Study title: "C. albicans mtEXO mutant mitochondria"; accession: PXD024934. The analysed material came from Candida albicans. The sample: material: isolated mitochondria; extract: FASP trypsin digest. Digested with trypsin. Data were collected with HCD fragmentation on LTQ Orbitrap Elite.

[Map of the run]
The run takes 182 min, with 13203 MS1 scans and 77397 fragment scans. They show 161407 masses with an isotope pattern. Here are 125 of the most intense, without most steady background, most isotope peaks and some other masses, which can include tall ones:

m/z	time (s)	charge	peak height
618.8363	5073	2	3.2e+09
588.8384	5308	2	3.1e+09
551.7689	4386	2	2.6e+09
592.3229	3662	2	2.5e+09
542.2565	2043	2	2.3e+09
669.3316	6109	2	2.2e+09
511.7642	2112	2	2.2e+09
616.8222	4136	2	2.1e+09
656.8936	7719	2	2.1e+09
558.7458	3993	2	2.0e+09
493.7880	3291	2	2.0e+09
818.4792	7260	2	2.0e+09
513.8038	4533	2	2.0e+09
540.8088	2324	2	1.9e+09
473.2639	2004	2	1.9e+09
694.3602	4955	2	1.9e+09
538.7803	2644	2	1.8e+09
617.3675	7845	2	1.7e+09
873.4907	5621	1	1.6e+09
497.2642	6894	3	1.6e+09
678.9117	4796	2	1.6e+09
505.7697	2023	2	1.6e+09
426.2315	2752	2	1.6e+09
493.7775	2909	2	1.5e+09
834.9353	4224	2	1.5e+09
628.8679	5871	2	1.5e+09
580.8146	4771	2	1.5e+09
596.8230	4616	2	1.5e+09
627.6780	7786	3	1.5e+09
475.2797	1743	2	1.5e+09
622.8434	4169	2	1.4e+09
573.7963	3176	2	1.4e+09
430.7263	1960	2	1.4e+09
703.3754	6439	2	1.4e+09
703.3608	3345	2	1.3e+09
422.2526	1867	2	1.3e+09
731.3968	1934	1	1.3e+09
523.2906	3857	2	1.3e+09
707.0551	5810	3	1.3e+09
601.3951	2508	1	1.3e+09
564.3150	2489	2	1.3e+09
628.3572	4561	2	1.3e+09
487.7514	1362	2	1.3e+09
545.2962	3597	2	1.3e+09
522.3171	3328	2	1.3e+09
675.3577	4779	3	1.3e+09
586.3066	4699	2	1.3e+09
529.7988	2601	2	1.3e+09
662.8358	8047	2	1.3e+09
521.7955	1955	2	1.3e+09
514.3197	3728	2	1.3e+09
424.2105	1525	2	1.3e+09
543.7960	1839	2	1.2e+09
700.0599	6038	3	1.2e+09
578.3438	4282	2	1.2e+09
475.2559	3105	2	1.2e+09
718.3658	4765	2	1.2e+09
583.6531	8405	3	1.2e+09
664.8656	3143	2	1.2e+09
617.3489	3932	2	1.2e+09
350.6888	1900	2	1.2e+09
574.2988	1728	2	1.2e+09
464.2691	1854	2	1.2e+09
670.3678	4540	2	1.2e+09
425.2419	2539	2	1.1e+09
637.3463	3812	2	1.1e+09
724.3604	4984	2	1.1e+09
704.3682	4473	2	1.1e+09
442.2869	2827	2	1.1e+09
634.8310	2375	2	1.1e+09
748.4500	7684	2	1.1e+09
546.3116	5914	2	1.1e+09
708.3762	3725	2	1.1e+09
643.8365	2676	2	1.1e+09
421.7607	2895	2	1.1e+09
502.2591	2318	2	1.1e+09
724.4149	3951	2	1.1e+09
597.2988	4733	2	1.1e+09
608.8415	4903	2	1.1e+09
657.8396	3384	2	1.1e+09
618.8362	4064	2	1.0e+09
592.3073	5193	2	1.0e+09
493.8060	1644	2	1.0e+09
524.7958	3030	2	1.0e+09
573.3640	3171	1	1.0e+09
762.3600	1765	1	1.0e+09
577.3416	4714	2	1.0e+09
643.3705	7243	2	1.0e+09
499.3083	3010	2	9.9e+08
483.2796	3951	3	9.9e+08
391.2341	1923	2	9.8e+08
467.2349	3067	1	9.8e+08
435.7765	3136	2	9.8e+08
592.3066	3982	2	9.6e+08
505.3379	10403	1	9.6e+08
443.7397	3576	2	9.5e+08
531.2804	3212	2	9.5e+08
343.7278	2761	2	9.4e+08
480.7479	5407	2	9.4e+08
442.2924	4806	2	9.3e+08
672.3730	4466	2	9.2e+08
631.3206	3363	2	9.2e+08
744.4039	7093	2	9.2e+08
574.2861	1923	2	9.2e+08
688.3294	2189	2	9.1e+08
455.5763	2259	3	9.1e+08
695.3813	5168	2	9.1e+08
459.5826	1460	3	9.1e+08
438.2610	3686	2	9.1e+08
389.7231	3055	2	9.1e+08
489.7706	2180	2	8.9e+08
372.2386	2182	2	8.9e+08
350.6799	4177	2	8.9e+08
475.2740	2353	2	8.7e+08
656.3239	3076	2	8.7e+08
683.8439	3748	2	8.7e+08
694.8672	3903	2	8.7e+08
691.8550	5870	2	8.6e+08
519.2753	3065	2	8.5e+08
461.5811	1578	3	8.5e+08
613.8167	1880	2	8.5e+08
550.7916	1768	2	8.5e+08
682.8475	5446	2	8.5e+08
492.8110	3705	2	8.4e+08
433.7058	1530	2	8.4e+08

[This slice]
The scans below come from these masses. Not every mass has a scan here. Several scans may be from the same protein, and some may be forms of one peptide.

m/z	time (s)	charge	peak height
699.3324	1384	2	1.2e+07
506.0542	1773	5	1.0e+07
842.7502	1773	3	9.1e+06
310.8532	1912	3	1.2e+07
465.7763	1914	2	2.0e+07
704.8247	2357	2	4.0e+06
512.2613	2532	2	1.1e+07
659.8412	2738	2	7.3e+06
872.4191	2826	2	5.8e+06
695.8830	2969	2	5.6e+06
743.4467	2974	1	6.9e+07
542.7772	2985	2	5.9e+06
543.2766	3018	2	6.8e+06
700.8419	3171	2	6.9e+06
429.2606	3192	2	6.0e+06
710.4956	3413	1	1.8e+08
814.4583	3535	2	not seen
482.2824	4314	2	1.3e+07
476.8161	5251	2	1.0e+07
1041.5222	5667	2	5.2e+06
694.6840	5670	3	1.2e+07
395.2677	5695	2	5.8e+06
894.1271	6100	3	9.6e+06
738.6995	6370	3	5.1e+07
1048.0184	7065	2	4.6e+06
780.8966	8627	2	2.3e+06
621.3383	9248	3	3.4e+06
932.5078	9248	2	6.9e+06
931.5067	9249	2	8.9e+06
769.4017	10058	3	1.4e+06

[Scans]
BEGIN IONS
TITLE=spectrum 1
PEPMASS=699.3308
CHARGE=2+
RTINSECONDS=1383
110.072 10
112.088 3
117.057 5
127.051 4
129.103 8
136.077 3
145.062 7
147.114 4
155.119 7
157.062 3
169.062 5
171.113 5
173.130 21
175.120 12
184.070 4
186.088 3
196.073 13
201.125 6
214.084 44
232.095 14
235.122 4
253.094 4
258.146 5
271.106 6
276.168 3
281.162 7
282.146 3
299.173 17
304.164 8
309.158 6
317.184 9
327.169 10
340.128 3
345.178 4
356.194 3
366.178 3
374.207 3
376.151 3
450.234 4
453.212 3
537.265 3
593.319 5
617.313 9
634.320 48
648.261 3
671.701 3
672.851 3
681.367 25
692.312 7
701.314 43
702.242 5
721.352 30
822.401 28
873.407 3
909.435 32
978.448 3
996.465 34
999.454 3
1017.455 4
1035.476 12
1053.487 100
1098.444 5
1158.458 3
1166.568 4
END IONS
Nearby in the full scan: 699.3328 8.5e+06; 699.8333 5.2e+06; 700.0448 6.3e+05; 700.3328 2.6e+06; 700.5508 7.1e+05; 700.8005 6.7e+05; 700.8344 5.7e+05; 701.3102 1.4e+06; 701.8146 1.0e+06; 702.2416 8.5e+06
Fragment annotation: y1 at 175.120, y2 at 276.168, y4 at 450.234, y5 at 537.265, y6 at 634.320, y7 at 721.352, y8 at 822.401, y9 at 909.435, y10 at 996.465, y11 at 1053.487, y12 at 1166.568, b2 at 145.062, b3 at 232.095, b4 at 345.178, y10-H2O at 978.448, b2-H2O at 127.051, b3-H2O at 214.084, b4-H2O at 327.169, b12-H2O at 1017.455, a4 at 317.184, internal IG at 171.113, internal SI-CO at 173.130, internal SI at 201.125, internal SIG at 258.146, imm(R-NH3) at 112.088
Call: GSSIGSSTSPSSSTR (0.99)
Source protein: Sphingolipid homeostasis protein (ORM1, Q5A8J7)

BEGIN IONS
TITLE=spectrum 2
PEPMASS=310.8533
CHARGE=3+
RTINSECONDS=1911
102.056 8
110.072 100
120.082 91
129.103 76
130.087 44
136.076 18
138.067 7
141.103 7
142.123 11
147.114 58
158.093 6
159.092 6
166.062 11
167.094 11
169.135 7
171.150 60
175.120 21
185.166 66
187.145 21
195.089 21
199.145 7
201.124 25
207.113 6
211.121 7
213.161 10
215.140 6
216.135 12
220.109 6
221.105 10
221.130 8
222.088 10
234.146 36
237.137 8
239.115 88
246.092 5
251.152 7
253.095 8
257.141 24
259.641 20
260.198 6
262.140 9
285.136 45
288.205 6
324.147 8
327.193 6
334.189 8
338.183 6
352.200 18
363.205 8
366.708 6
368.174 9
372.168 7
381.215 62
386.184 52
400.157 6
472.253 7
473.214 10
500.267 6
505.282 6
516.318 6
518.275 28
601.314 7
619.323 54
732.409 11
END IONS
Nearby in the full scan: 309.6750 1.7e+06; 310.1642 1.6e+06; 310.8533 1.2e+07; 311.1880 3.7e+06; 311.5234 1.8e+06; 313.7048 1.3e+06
Fragment annotation: y1 at 147.114, y2 at 234.146, y3 at 381.215, y4 at 518.275, y4++ at 259.641, y5 at 619.323, y5+++ at 207.113, y6 at 732.409, y6++ at 366.708, b2 at 199.145, y1-H2O at 129.103, y1-NH3 at 130.087, y2-H2O at 216.135, y3-H2O at 363.205, y4-H2O at 500.267, y5-H2O at 601.314, a2 at 171.150, internal VI-CO at 185.166, internal IT-CO at 187.145, internal TH-CO at 211.121, internal VI at 213.161, internal IT at 215.140, internal TH-H2O at 221.105, internal TH at 239.115, internal HF-CO at 257.141, internal HF at 285.136, internal ITH-H2O at 334.189, internal ITH at 352.200, internal THF-H2O at 368.174, internal HFS at 372.168, internal THF at 386.184, internal THFS at 473.214, imm(H) at 110.072, imm(F) at 120.082
Call: VVITHFSK (0.99)
Source protein: Elongation of fatty acids protein (FEN1, Q59PF0)

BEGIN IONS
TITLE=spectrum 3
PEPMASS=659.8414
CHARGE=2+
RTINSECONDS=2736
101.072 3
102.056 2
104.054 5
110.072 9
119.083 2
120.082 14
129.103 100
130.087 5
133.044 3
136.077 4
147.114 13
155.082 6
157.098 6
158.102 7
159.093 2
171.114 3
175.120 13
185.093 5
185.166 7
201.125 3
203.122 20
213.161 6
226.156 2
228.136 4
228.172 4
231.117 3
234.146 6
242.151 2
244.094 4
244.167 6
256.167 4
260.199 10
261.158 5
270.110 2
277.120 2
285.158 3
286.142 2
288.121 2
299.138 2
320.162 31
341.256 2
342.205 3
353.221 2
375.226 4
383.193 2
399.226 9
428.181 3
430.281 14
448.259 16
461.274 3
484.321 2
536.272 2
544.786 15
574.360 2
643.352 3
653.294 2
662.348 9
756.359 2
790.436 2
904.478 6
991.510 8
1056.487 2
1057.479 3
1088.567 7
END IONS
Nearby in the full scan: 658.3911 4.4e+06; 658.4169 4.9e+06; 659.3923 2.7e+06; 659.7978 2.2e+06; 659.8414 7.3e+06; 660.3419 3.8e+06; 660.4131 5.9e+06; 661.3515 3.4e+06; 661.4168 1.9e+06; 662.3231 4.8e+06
Fragment annotation: y1 at 147.114, y2 at 234.146, y4 at 461.274, y5 at 574.360, y7 at 790.436, y8 at 904.478, y9 at 991.510, y10 at 1088.567, y10++ at 544.786, b2 at 231.117, y1-H2O at 129.103, y1-NH3 at 130.087, y10-NH3++ at 536.272, a2 at 203.122, internal PSN at 299.138, internal PSNE at 428.181, imm(Q) at 101.072, imm(E) at 102.056, imm(M) at 104.054
Call: MVPSNESIQVSK (0.99)
Source protein: Lon protease homolog 2, peroxisomal (CAALFM_C305360CA, Q59YV0)

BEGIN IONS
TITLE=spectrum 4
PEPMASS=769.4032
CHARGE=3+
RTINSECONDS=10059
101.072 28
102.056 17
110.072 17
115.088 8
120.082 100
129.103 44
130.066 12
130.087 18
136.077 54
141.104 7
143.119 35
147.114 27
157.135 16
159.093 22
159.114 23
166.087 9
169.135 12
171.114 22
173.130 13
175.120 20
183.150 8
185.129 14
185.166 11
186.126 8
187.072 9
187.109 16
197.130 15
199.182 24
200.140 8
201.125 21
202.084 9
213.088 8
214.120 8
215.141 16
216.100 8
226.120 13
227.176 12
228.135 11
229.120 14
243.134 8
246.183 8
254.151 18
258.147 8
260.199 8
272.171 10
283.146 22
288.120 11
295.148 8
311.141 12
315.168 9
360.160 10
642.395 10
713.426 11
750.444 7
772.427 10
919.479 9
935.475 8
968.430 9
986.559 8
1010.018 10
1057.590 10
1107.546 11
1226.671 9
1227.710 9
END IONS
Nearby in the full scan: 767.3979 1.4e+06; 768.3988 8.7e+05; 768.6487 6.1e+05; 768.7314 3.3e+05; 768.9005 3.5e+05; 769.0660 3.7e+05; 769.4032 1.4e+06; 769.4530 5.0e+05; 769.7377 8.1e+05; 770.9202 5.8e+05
Fragment annotation: -
Call: not identified

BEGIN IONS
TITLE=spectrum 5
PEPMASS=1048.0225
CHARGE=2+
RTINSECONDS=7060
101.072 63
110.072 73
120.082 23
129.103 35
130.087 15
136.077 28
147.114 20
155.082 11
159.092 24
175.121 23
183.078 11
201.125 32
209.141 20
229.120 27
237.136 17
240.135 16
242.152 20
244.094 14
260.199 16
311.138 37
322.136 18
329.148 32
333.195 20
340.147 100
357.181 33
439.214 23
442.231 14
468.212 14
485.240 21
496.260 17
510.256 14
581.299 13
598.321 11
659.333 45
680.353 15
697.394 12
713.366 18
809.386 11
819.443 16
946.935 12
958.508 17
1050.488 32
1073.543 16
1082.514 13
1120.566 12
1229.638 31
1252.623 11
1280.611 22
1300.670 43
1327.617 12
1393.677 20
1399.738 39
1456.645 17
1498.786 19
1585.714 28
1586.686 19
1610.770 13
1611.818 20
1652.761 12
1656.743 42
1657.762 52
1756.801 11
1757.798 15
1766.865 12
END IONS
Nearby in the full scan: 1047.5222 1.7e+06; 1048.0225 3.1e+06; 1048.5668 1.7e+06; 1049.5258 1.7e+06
Fragment annotation: -
Call: unknown

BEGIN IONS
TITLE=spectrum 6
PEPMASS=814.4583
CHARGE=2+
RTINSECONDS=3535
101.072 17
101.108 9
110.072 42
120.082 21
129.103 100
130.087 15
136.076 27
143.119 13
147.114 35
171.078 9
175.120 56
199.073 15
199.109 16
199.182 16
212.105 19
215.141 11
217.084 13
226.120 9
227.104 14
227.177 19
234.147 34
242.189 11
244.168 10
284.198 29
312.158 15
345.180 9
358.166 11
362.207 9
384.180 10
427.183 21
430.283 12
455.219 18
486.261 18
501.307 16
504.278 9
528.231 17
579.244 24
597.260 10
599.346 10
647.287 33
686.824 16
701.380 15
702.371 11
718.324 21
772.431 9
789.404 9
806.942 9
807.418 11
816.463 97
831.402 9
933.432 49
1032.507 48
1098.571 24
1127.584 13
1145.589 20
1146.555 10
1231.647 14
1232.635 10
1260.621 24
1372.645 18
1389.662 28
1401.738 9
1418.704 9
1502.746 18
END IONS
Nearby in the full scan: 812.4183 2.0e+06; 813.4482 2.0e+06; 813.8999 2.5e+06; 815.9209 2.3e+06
Fragment annotation: y1 at 147.114, y2 at 234.147, y3 at 362.207, y11 at 1231.647, y13 at 1401.738, y13++ at 701.380, b2 at 227.177, b3 at 284.198, y1-H2O at 129.103, y1-NH3 at 130.087, y3-NH3 at 345.180, a2 at 199.182, imm(Q) at 101.072, imm(K) at 101.108
Call: LLGINAEKDQALQSK (0.99)
Source protein: Lon protease homolog 2, peroxisomal (CAALFM_C305360CA, Q59YV0)

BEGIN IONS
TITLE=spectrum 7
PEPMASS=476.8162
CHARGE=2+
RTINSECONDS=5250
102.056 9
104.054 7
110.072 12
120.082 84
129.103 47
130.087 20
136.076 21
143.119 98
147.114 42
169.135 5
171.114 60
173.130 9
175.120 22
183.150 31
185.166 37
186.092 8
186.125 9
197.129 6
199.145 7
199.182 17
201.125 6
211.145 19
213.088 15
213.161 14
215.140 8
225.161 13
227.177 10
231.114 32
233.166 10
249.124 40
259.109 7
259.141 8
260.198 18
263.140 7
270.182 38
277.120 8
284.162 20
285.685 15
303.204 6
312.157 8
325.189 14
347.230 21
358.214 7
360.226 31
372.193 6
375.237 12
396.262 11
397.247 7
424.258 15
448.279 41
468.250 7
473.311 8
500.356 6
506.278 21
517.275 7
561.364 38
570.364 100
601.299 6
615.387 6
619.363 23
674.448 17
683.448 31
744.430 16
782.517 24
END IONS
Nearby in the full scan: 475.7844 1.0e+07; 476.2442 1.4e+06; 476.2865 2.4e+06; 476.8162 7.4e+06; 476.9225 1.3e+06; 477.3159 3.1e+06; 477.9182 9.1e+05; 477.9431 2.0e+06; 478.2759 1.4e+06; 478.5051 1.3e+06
Fragment annotation: y1 at 147.114, y3 at 303.204, y4 at 360.226, y5 at 473.311, y6 at 570.364, y6++ at 285.685, y7 at 683.448, y8 at 782.517, b2 at 171.114, b3 at 270.182, y1-H2O at 129.103, y1-NH3 at 130.087, a2 at 143.119, internal PIGG at 325.189, internal PIGGV at 424.258
Call: GIVLPIGGVK (0.99)
Source protein: Lon protease homolog 2, peroxisomal (CAALFM_C305360CA, Q59YV0)

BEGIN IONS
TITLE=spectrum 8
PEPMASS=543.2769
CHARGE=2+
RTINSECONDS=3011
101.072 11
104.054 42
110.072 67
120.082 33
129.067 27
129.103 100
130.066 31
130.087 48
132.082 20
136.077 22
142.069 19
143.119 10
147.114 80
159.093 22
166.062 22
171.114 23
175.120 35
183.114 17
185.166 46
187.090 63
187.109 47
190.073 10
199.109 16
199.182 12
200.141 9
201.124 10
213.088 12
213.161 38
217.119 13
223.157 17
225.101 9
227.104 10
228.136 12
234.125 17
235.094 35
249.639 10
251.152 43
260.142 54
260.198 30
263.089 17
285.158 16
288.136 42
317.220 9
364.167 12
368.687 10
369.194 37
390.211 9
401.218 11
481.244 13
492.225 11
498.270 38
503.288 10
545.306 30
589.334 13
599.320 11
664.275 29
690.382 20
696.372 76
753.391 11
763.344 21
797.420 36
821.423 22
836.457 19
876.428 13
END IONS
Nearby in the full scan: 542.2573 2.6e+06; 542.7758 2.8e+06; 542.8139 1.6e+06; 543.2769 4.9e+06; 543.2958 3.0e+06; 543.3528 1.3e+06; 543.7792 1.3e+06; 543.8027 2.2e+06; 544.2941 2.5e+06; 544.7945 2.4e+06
Fragment annotation: y1 at 175.120, y3 at 401.218, y4 at 498.270, y4++ at 249.639, y5 at 599.320, y6 at 696.372, y7 at 797.420, b2 at 288.136, y4-NH3 at 481.244, y7-H2O++ at 390.211, a2 at 260.142, imm(W) at 159.093
Call: TWTPTPPER at M+1 (0.99)
Source protein: Cytochrome c oxidase assembly protein COX19 (COX19, Q5AL10)

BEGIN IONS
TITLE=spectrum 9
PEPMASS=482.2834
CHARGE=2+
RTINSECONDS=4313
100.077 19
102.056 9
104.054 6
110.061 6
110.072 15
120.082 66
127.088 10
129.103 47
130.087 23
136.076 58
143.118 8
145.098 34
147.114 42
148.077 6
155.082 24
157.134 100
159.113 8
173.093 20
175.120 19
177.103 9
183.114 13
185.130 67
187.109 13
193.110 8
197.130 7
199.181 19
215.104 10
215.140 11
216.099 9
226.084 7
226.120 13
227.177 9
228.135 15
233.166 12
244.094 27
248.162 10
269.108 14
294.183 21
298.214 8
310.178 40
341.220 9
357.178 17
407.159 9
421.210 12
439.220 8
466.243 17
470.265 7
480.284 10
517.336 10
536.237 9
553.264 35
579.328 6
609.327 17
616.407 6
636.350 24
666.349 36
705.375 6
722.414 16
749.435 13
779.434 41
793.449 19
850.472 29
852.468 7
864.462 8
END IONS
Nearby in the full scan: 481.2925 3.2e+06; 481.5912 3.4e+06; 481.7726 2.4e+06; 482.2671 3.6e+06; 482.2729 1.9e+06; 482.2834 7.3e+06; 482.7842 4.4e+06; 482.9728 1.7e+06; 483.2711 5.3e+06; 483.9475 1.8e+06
Fragment annotation: y1 at 147.114, y2 at 310.178, y3 at 439.220, y4 at 553.264, y5 at 666.349, y6 at 779.434, y7 at 850.472, b2 at 185.130, b3 at 298.214, y1-H2O at 129.103, y1-NH3 at 130.087, y3-H2O at 421.210, y4-NH3 at 536.237, a2 at 157.134, internal LL-CO at 199.181, internal NE-CO at 216.099, internal NE-H2O at 226.084, internal LL at 227.177, internal LN at 228.135, internal NE at 244.094, internal LLN at 341.220, internal LNE at 357.178, internal NEY at 407.159, internal LLNE at 470.265, imm(E) at 102.056, imm(Y) at 136.076
Call: LALLNEYK (0.99)
Source protein: Lon protease homolog 2, peroxisomal (CAALFM_C305360CA, Q59YV0)
Probably co-isolated: VDLGIGAYR [z=2] - y1 at 175.120, b2 at 215.104, y4 at 466.243, y5 at 579.328, y6 at 636.350, y7 at 749.435, y8 at 864.462

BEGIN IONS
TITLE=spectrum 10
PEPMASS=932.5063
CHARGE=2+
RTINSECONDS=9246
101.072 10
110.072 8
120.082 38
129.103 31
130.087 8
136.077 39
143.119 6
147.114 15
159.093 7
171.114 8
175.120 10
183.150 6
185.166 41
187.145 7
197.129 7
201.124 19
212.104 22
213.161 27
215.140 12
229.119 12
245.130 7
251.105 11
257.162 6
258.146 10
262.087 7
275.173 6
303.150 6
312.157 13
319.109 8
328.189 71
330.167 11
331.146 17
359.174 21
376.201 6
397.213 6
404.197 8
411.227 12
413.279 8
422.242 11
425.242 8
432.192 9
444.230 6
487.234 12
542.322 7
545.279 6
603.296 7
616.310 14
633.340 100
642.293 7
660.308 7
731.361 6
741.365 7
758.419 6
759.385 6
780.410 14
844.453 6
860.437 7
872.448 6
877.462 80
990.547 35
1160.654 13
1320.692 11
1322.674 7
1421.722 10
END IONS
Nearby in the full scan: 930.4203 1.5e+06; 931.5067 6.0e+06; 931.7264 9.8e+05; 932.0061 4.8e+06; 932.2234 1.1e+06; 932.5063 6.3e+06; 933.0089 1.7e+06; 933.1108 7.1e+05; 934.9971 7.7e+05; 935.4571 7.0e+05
Fragment annotation: y1 at 147.114, y2 at 275.173, y3 at 422.242, y5 at 633.340, y6 at 780.410, y7 at 877.462, y8 at 990.547, y10 at 1160.654, y11 at 1320.692, y12 at 1421.722, b2 at 213.161, b3 at 328.189, b5 at 542.322, y1-H2O at 129.103, y1-NH3 at 130.087, y2-H2O at 257.162, y2-NH3 at 258.146, y5-NH3 at 616.310, y7-NH3 at 860.437, b7-H2O at 741.365, a2 at 185.166, internal GI-CO at 143.119, internal GI at 171.114, internal LT-CO at 187.145, internal LT-H2O at 197.129, internal DL-CO at 201.124, internal PN at 212.104, internal LT at 215.140, internal DL at 229.119, internal PF at 245.130, internal TC[Carbamidomethyl] at 262.087, internal DLT-H2O at 312.157, internal TC[Carbamidomethyl]G at 319.109, internal DLT at 330.167, internal C[Carbamidomethyl]GI at 331.146, internal FPN at 359.174, internal LTC[Carbamidomethyl]G at 432.192, internal C[Carbamidomethyl]GIL at 444.230, internal PNFQ at 487.234, internal PFPNF at 603.296, internal PFPNFQ at 731.361, imm(Q) at 101.072, imm(F) at 120.082
Call: LVDLTC[Carbamidomethyl]GILPFPNFQK at M+2 (0.99)
Source protein: Lon protease homolog 2, peroxisomal (CAALFM_C305360CA, Q59YV0)

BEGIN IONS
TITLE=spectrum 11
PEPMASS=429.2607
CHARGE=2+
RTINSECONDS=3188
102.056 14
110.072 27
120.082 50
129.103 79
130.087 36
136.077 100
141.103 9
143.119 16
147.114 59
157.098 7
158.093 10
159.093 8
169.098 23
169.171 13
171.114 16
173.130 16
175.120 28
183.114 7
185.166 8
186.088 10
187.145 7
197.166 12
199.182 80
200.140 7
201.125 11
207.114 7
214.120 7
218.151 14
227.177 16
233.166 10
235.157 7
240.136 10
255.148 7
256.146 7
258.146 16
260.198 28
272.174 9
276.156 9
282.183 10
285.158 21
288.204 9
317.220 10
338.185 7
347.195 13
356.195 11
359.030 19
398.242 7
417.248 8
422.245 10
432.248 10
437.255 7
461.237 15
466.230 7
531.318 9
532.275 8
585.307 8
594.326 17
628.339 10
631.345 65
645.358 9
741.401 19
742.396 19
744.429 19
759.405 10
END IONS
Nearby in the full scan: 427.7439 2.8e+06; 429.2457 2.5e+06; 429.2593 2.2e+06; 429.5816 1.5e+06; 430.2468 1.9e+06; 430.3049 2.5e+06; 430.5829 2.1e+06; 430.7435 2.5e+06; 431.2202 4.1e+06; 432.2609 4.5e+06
Relative to scan 6, this peptide measures about 770.40 Da lighter. The peaks in common include scan 6's b2 and y1. Shifted by that mass: that scan's y13 to 631.345 (y6 here).
Fragment annotation: y1 at 147.114, y2 at 276.156, y3 at 347.195, y4 at 461.237, y6 at 631.345, y7 at 744.429, b2 at 227.177, y1-H2O at 129.103, y1-NH3 at 130.087, y2-H2O at 258.146, a2 at 199.182, internal GIN at 285.158, internal GINA at 356.195, internal LGIN at 398.242, imm(E) at 102.056
Call: LLGINAEK (0.99)
Source protein: Lon protease homolog 2, peroxisomal (CAALFM_C305360CA, Q59YV0)

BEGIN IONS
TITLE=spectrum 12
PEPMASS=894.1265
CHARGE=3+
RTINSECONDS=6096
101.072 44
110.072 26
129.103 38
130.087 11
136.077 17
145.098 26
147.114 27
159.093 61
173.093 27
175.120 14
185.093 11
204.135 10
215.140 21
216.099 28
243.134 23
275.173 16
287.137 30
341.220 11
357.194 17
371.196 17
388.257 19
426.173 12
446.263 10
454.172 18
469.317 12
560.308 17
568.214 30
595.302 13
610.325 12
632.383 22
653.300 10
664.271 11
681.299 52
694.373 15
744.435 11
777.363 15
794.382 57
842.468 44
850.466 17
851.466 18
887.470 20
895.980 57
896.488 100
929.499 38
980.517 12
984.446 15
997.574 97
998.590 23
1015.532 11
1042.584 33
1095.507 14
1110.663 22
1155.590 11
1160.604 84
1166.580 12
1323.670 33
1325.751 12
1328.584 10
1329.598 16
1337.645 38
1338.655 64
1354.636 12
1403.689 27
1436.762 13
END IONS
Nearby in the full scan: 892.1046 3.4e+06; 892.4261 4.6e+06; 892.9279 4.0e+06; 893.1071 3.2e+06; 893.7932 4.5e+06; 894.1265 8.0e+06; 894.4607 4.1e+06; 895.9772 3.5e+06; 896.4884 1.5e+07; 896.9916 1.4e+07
Fragment annotation: y1 at 147.114, y4 at 446.263, y8 at 842.468, y9 at 929.499, y10 at 1042.584, y13 at 1325.751, b2 at 243.134, b3 at 371.196, b11 at 1354.636, y1-H2O at 129.103, y1-NH3 at 130.087, a2 at 215.140, imm(Q) at 101.072, imm(H) at 110.072, imm(Y) at 136.077
Call: LEQPETYHEINPSVISPEAVEGIK at M+1 (0.85) / something unlisted (0.15)
Source protein: Lon protease homolog 2, peroxisomal (CAALFM_C305360CA, Q59YV0)

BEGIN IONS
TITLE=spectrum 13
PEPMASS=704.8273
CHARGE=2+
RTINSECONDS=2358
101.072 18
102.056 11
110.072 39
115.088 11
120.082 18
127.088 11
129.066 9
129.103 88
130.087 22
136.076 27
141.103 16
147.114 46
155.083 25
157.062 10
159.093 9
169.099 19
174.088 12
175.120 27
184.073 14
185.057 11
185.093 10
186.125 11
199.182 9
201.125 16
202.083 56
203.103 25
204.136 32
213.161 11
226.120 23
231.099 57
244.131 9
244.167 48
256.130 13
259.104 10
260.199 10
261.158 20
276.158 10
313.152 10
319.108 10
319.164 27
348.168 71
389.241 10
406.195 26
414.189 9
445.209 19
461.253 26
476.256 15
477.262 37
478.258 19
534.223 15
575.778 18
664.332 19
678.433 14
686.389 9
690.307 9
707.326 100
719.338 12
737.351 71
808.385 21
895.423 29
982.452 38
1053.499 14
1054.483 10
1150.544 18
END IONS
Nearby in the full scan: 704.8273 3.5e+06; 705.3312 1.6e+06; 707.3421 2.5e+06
Fragment annotation: y1 at 147.114, y2 at 204.136, y3 at 319.164, y4 at 406.195, y7 at 737.351, y8 at 808.385, y9 at 895.423, y10 at 982.452, y11 at 1053.499, y12 at 1150.544, y12++ at 575.778, b2 at 202.083, b3 at 259.104, y1-H2O at 129.103, y1-NH3 at 130.087, y2-H2O at 186.125, y7-H2O at 719.338, b2-H2O at 184.073, b2-NH3 at 185.057, a2 at 174.088, internal GPA at 226.120, internal PAS at 256.130, internal SGPA at 313.152, internal PSFSN[Deamidated] at 534.223, imm(F) at 120.082
Call: NSGPASSAPSFSN[Deamidated]GK (0.99)
Source protein: Lon protease homolog 2, peroxisomal (CAALFM_C305360CA, Q59YV0)

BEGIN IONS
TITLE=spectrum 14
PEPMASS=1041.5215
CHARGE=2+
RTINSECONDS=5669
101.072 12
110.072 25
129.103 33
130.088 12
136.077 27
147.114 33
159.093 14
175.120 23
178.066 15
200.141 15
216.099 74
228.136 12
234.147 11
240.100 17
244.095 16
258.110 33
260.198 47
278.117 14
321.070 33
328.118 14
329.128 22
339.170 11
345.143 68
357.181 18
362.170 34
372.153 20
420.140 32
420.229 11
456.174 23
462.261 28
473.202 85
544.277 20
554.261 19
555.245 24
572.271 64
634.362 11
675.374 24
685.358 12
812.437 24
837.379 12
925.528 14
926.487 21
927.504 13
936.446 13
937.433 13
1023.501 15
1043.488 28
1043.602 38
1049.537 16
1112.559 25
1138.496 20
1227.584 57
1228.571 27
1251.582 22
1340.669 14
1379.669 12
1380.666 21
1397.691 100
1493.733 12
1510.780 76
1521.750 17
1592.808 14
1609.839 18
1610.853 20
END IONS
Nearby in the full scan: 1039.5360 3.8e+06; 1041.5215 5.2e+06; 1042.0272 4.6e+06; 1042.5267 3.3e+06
Fragment annotation: y1 at 147.114, y2 at 260.198, y4 at 462.261, y6 at 675.374, y7 at 812.437, y9 at 1112.559, y10 at 1227.584, y11 at 1340.669, y12 at 1397.691, y13 at 1510.780, y14 at 1609.839, b2 at 216.099, b3 at 345.143, b4 at 473.202, b5 at 572.271, b6 at 685.358, y1-H2O at 129.103, y1-NH3 at 130.088, y12-H2O at 1379.669, y12-NH3 at 1380.666, y14-NH3 at 1592.808, b3-NH3 at 328.118, b4-NH3 at 456.174, b5-H2O at 554.261, b5-NH3 at 555.245, a5 at 544.277, internal QV-CO at 200.141, internal QV at 228.136, internal EQ-H2O at 240.100, internal NE at 244.095, internal EQ at 258.110, internal EQV-H2O at 339.170, internal EQV at 357.181, internal NEQ at 372.153, imm(Q) at 101.072, imm(H) at 110.072, imm(W) at 159.093, y14 13C at 1610.853
Call: TNEQVIGIDWNHNVSDLK (0.99)
Source protein: Lon protease homolog 2, peroxisomal (CAALFM_C305360CA, Q59YV0)

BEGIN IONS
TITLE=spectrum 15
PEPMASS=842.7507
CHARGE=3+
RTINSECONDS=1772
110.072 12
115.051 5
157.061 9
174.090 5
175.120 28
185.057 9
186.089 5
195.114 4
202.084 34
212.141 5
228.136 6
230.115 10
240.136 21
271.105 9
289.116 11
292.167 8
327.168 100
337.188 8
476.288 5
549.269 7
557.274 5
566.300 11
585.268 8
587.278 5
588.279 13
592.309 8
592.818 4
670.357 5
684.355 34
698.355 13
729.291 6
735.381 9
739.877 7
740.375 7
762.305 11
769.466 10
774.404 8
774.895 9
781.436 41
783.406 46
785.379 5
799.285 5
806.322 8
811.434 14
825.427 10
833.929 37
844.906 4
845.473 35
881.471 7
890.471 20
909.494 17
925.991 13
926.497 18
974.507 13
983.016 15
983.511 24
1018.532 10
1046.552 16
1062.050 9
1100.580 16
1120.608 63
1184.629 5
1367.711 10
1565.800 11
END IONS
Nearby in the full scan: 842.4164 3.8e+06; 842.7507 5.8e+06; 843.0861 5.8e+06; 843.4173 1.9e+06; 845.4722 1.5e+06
Fragment annotation: y1 at 175.120, y4 at 476.288, y7 at 781.436, y8 at 909.494, y9 at 1046.552, y10++ at 592.309, y12 at 1367.711, y12++ at 684.355, y14 at 1565.800, y14++ at 783.406, y15++ at 833.929, y16++ at 890.471, y17++ at 925.991, y18++ at 983.016, y19++ at 1018.532, y20++ at 1062.050, b2 at 202.084, b3 at 289.116, y14-H2O++ at 774.404, y14-NH3++ at 774.895, y16-H2O++ at 881.471, y18-NH3++ at 974.507, b2-NH3 at 185.057, b3-H2O at 271.105, b8-NH3 at 729.291, a2 at 174.090, internal AN at 186.089, imm(H) at 110.072, y17++ 13C at 926.497, y18++ 13C at 983.511
Call: SNSNSANALTPTPSHHQPAHSITR at M+1 (0.98)
Source protein: Sphingolipid homeostasis protein (ORM1, Q5A8J7)

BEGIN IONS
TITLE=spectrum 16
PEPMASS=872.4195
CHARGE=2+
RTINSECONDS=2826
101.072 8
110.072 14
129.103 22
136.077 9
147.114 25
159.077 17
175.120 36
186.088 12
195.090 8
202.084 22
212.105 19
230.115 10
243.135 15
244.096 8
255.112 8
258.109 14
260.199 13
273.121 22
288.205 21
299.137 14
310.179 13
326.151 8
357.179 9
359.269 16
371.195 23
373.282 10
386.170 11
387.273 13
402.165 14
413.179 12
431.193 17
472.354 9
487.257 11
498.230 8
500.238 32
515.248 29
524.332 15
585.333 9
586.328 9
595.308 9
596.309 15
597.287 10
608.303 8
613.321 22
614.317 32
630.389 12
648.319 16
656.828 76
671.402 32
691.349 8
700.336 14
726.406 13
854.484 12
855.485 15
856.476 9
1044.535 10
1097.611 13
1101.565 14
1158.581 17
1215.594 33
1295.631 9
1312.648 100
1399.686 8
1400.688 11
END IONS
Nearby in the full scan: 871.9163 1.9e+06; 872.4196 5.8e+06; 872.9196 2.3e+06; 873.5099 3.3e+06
Fragment annotation: y1 at 175.120, y2 at 288.205, y3 at 387.273, y4 at 524.332, y5 at 671.402, y9 at 1044.535, y11 at 1158.581, y12 at 1215.594, y12++ at 608.303, y13 at 1312.648, y13++ at 656.828, y14 at 1399.686, y14++ at 700.336, b2 at 159.077, b3 at 230.115, b5 at 431.193, y13-NH3 at 1295.631, y13-NH3++ at 648.319, b3-H2O at 212.105, b4-H2O at 326.151, b5-H2O at 413.179, internal AN at 186.088, internal NS at 202.084, internal SAN-H2O at 255.112, internal SAN at 273.121, internal NSP at 299.137, imm(H) at 110.072, y14 13C at 1400.688
Call: ASANSPGGGGNSDFHVLR at M+1 (0.99)
Source protein: Lon protease homolog 2, peroxisomal (CAALFM_C305360CA, Q59YV0)

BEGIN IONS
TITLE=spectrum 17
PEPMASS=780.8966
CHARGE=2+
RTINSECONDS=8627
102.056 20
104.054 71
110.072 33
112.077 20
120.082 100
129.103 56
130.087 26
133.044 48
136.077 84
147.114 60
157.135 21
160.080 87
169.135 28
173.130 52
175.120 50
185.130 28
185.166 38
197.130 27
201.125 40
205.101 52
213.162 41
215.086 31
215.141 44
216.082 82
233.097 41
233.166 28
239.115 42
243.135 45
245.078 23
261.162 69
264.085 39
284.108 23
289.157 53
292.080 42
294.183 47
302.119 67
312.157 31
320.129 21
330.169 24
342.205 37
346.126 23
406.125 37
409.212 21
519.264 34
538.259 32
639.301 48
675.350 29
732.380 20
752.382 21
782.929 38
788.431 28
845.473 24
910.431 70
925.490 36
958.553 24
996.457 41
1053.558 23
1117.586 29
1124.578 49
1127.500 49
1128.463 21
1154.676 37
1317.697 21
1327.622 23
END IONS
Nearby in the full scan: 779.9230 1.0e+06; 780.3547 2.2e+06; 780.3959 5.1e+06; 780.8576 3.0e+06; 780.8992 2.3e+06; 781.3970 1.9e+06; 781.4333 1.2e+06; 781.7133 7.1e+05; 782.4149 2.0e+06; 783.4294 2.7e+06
Fragment annotation: y1 at 147.114, y6 at 732.380, y7 at 845.473, y8 at 958.553, y10 at 1154.676, b2 at 292.080, b3 at 406.125, y1-H2O at 129.103, y1-NH3 at 130.087, a1 at 133.044, a2 at 264.085, imm(E) at 102.056, imm(M) at 104.054
Call: C[Carbamidomethyl]MNPVILLDEIDK at M+1 (0.90)
Source protein: Lon protease homolog 2, peroxisomal (CAALFM_C305360CA, Q59YV0)

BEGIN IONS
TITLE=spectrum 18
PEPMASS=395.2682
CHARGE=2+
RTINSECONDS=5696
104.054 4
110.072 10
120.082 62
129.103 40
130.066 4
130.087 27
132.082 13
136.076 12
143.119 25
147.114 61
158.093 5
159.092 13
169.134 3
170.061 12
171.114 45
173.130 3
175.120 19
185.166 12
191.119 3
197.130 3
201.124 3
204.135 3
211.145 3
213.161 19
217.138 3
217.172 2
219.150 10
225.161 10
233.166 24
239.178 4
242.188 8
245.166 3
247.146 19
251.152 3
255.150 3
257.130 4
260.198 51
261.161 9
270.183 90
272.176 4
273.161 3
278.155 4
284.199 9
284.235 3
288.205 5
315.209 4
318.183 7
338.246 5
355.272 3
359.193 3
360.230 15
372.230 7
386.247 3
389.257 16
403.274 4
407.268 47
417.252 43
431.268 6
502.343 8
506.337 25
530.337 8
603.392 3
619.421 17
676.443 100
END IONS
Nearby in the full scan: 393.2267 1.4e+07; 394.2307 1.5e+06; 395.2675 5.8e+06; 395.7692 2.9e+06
Fragment annotation: y1 at 147.114, y2 at 260.198, y3 at 407.268, y4 at 506.337, y5 at 619.421, y6 at 676.443, b2 at 171.114, b3 at 284.199, b5 at 530.337, y1-H2O at 129.103, y1-NH3 at 130.087, y2-H2O at 242.188, y3-H2O at 389.257, a2 at 143.119, a5 at 502.343, internal LV-CO at 185.166, internal LV at 213.161, internal VF-CO at 219.150, internal FI-CO at 233.166, internal VF at 247.146, internal FI at 261.161, internal GLV at 270.183, internal LVF at 360.230, internal GLVF at 417.252, imm(F) at 120.082
Call: IGLVFIK (0.99)
Source protein: Lon protease homolog 2, peroxisomal (CAALFM_C305360CA, Q59YV0)

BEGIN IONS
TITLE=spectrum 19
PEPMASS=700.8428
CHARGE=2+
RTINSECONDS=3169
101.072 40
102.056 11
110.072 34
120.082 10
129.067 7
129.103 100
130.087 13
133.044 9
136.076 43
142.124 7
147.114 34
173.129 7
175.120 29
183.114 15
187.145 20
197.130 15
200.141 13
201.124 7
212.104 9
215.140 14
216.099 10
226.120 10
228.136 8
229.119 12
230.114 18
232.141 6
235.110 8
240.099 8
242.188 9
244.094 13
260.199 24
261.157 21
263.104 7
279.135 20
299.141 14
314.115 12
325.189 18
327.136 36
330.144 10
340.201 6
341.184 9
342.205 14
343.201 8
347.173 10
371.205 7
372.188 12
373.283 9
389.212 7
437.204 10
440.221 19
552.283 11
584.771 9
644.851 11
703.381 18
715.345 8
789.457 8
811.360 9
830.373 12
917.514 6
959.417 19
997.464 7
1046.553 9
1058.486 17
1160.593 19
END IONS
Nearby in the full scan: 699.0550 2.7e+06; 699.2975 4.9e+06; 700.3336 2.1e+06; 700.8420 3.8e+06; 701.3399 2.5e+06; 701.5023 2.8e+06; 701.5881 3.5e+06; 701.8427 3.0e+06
Fragment annotation: y1 at 147.114, y2 at 261.157, y4 at 552.283, y5 at 715.345, y6 at 830.373, y7 at 959.417, y8 at 1058.486, b2 at 215.140, b3 at 343.201, y1-H2O at 129.103, y1-NH3 at 130.087, y3-H2O at 371.205, y3-NH3 at 372.188, y9-H2O++ at 584.771, b2-H2O at 197.130, b3-H2O at 325.189, a2 at 187.145, imm(Q) at 101.072, imm(E) at 102.056, imm(Y) at 136.076
Call: LTQVEDYYQNK (0.99)
Source protein: Lon protease homolog 2, peroxisomal (CAALFM_C305360CA, Q59YV0)
Probably co-isolated: IKNEQDATLTLR [z=2] - y1 at 175.120, b2 at 242.188, y7 at 789.457, y8 at 917.514, y9 at 1046.553, y10 at 1160.593

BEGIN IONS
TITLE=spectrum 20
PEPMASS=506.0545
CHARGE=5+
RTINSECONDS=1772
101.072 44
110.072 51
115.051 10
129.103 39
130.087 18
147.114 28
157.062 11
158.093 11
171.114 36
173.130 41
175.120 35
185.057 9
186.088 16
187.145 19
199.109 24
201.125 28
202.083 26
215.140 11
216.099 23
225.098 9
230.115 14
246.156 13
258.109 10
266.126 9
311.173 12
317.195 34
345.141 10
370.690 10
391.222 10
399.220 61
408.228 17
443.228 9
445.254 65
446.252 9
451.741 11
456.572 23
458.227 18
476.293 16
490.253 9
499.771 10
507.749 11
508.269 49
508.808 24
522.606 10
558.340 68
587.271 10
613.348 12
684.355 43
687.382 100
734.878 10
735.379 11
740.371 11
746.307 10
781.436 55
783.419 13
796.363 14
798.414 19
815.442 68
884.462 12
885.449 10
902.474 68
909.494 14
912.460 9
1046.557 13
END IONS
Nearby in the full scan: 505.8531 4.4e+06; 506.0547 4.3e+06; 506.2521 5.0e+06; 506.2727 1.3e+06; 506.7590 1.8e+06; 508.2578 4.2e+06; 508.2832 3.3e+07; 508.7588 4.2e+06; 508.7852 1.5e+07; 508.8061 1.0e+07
Fragment annotation: y1 at 175.120, y5 at 613.348, y7 at 781.436, y7++ at 391.222, y8 at 909.494, y9 at 1046.557, y12++ at 684.355, y12+++ at 456.572, y13++ at 734.878, y13+++ at 490.253, y14+++ at 522.606, b2 at 202.083, b8 at 746.307, y1-NH3 at 158.093, b2-NH3 at 185.057, internal PSHHQ at 587.271, imm(Q) at 101.072, imm(H) at 110.072, y13++ 13C at 735.379
Call: SNSNSANALTPTPSHHQPAHSITR at M+1 (0.90)
Source protein: Sphingolipid homeostasis protein (ORM1, Q5A8J7)

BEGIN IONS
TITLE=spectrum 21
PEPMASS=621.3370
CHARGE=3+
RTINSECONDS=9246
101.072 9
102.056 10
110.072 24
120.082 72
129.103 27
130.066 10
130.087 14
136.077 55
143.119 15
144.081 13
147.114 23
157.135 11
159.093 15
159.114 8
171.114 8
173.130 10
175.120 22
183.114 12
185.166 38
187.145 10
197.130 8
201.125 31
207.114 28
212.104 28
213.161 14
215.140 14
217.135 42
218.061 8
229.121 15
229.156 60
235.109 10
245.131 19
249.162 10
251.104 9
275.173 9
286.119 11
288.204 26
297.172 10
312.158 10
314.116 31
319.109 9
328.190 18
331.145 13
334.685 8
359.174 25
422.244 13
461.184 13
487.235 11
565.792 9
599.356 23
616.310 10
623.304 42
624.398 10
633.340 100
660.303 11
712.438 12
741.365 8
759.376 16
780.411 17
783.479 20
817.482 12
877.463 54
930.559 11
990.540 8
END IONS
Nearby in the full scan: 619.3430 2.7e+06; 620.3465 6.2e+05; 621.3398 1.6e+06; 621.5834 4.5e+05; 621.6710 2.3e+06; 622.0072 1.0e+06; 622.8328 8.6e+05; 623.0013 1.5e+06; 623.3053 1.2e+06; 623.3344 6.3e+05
Fragment annotation: y1 at 147.114, y2 at 275.173, y3 at 422.244, y5 at 633.340, y6 at 780.411, y7 at 877.463, y8 at 990.540, b2 at 213.161, b3 at 328.190, b7 at 759.376, y1-H2O at 129.103, y1-NH3 at 130.087, y5-NH3 at 616.310, b7-H2O at 741.365, a2 at 185.166, internal TC[Carbamidomethyl]G at 319.109, internal C[Carbamidomethyl]GI at 331.145, internal FPN at 359.174, internal PNFQ at 487.235, imm(Q) at 101.072, imm(F) at 120.082
Call: LVDLTC[Carbamidomethyl]GILPFPNFQK (0.99)
Source protein: Lon protease homolog 2, peroxisomal (CAALFM_C305360CA, Q59YV0)

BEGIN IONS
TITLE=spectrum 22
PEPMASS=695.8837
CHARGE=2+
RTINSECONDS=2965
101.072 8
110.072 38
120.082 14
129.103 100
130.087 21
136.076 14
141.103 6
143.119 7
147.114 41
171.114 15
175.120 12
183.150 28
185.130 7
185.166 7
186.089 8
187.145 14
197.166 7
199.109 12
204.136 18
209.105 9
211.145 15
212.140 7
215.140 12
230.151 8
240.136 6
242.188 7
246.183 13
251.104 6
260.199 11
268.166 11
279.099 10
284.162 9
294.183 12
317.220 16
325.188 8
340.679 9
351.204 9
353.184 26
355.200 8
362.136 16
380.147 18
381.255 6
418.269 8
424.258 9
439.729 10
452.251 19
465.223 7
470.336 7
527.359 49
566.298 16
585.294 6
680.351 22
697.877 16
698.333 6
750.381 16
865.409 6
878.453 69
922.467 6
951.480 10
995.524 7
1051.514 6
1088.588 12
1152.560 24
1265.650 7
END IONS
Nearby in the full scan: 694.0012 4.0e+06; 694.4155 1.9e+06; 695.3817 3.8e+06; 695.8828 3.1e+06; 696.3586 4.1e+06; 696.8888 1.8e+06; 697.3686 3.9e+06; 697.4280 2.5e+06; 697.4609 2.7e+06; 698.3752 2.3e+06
Fragment annotation: y1 at 175.120, y6 at 680.351, y6++ at 340.679, y8 at 878.453, y8++ at 439.729, y10 at 1088.588, b3-H2O at 284.162, imm(H) at 110.072
Call: LSTPIPTPSPSHR at M+1 (0.55) / something unlisted (0.45)
Source protein: Sphingolipid homeostasis protein (ORM1, Q5A8J7), if the peptide is right

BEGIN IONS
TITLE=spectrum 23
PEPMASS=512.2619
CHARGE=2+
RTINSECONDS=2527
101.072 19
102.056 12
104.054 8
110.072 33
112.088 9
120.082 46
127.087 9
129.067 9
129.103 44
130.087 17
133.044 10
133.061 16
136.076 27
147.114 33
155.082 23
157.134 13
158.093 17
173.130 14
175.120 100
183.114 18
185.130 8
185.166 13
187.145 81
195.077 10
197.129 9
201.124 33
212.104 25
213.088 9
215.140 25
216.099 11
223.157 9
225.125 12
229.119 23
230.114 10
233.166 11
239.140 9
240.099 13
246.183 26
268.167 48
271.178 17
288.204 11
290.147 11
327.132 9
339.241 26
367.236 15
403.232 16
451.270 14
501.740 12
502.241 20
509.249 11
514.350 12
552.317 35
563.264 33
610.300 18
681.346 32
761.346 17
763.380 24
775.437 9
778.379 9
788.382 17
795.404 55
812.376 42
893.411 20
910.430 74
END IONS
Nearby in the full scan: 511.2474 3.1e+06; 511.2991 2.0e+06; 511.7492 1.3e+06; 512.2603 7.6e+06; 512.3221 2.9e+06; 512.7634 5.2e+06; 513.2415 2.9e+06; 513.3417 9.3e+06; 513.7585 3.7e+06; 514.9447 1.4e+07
Fragment annotation: y1 at 175.120, y2 at 288.204, y3 at 451.270, y4 at 552.317, y6 at 795.404, y7 at 910.430, b2 at 229.119, y1-NH3 at 158.093, y2-NH3 at 271.178, y6-NH3 at 778.379, y7-NH3 at 893.411, a2 at 201.124, imm(E) at 102.056, imm(R-NH3) at 112.088, imm(Y) at 136.076
Call: IDNETYLR (0.99)
Source protein: Lon protease homolog 2, peroxisomal (CAALFM_C305360CA, Q59YV0)

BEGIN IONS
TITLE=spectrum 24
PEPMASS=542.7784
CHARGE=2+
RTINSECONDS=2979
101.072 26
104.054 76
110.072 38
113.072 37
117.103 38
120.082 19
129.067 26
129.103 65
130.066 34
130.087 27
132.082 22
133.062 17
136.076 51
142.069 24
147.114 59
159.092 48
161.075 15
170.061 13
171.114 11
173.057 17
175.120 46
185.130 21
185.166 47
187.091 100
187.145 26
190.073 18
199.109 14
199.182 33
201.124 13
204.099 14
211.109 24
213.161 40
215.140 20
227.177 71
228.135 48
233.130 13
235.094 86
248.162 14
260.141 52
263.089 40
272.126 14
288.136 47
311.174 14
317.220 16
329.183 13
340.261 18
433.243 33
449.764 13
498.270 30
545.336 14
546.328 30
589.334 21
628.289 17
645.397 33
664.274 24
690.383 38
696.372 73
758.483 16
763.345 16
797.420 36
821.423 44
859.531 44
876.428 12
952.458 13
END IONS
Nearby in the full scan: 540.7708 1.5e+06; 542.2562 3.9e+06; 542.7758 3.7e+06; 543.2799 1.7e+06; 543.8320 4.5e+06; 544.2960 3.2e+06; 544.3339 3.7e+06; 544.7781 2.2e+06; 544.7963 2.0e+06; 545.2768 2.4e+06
Fragment annotation: y1 at 175.120, y4 at 498.270, y6 at 696.372, y7 at 797.420, b2 at 288.136, a2 at 260.141, imm(W) at 159.092
Call: TWTPTPPER (0.99)
Source protein: Cytochrome c oxidase assembly protein COX19 (COX19, Q5AL10)

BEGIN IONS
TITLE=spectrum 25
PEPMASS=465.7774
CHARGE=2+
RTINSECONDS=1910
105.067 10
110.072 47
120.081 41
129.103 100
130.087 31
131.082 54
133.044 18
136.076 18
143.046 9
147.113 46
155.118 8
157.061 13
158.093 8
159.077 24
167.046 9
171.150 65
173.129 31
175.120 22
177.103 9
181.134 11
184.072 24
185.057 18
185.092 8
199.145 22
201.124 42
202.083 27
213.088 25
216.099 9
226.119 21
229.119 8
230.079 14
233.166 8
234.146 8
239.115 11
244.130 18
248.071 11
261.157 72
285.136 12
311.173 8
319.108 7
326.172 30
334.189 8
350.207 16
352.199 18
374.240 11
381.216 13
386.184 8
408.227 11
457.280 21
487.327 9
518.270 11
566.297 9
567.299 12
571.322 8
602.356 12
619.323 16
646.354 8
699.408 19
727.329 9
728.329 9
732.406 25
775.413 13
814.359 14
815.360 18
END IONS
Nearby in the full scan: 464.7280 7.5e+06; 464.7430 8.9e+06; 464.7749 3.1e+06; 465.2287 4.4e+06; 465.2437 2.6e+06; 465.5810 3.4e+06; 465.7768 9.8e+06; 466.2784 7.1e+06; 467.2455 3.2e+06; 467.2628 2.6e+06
Same neutral mass as scan 2, at another charge and at about the same time. Recurring here: that scan's b2, y1, y2, y3, y4, y5 and y6.
Fragment annotation: y1 at 147.113, y2 at 234.146, y3 at 381.216, y4 at 518.270, y5 at 619.323, y6 at 732.406, b2 at 199.145, y1-H2O at 129.103, y1-NH3 at 130.087, b2-H2O at 181.134, a2 at 171.150, internal ITH-H2O at 334.189, internal ITH at 352.199, internal THF at 386.184, imm(H) at 110.072, imm(F) at 120.081
Call: VVITHFSK (0.99)
Source protein: Elongation of fatty acids protein (FEN1, Q59PF0)

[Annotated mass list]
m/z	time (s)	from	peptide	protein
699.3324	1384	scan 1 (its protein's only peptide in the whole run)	GSSIGSSTSPSSSTR	ORM1 (rests on one peptide)
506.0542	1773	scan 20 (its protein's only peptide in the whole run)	SNSNSANALTPTPSHHQPAHSITR at M+1	ORM1 (rests on one peptide)
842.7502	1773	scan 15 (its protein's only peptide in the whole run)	SNSNSANALTPTPSHHQPAHSITR at M+1	ORM1 (rests on one peptide)
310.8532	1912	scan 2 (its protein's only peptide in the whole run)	VVITHFSK	FEN1 (rests on one peptide)
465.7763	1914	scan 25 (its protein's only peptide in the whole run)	VVITHFSK	FEN1 (rests on one peptide)
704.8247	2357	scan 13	NSGPASSAPSFSN[Deamidated]GK	CAALFM_C305360CA
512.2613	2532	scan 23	IDNETYLR	CAALFM_C305360CA
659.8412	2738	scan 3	MVPSNESIQVSK	CAALFM_C305360CA
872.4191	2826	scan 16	ASANSPGGGGNSDFHVLR at M+1	CAALFM_C305360CA
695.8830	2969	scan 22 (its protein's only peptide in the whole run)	LSTPIPTPSPSHR at M+1 (uncertain)	ORM1, if the peptide is right (rests on one peptide)
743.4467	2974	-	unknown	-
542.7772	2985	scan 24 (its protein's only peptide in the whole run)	TWTPTPPER	COX19 (rests on one peptide)
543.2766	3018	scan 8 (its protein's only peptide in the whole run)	TWTPTPPER at M+1	COX19 (rests on one peptide)
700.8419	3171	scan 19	LTQVEDYYQNK	CAALFM_C305360CA
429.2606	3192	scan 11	LLGINAEK	CAALFM_C305360CA
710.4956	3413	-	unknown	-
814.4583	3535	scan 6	LLGINAEKDQALQSK	CAALFM_C305360CA
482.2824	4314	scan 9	LALLNEYK	CAALFM_C305360CA
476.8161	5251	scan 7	GIVLPIGGVK	CAALFM_C305360CA
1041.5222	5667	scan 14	TNEQVIGIDWNHNVSDLK	CAALFM_C305360CA
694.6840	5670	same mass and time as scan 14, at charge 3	TNEQVIGIDWNHNVSDLK	CAALFM_C305360CA
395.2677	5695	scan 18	IGLVFIK	CAALFM_C305360CA
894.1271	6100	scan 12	LEQPETYHEINPSVISPEAVEGIK at M+1	CAALFM_C305360CA
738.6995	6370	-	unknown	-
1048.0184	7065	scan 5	unknown	-
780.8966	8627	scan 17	C[Carbamidomethyl]MNPVILLDEIDK at M+1	CAALFM_C305360CA
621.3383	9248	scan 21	LVDLTC[Carbamidomethyl]GILPFPNFQK	CAALFM_C305360CA
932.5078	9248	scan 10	LVDLTC[Carbamidomethyl]GILPFPNFQK at M+2	CAALFM_C305360CA
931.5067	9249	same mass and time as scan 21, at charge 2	LVDLTC[Carbamidomethyl]GILPFPNFQK	CAALFM_C305360CA
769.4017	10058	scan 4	unknown	-

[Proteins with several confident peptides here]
- Scans 1, 15 and 20: 2 peptides of Sphingolipid homeostasis protein (ORM1, Q5A8J7). These scans cover residues 63-77 and 80-103 of its 268 residues. Scan 22 may belong here too.
- Scans 3, 6, 7, 9, 10, 11, 12, 13, 14, 16, 17, 18, 19, 21 and 23: 14 peptides of Lon protease homolog 2, peroxisomal (CAALFM_C305360CA, Q59YV0). These scans cover residues 91-114, 220-237, 357-388, 460-474, 543-560, 616-630, 706-717, 787-799, 1057-1063, 1142-1151 and 1210-1220 of its 1258 residues.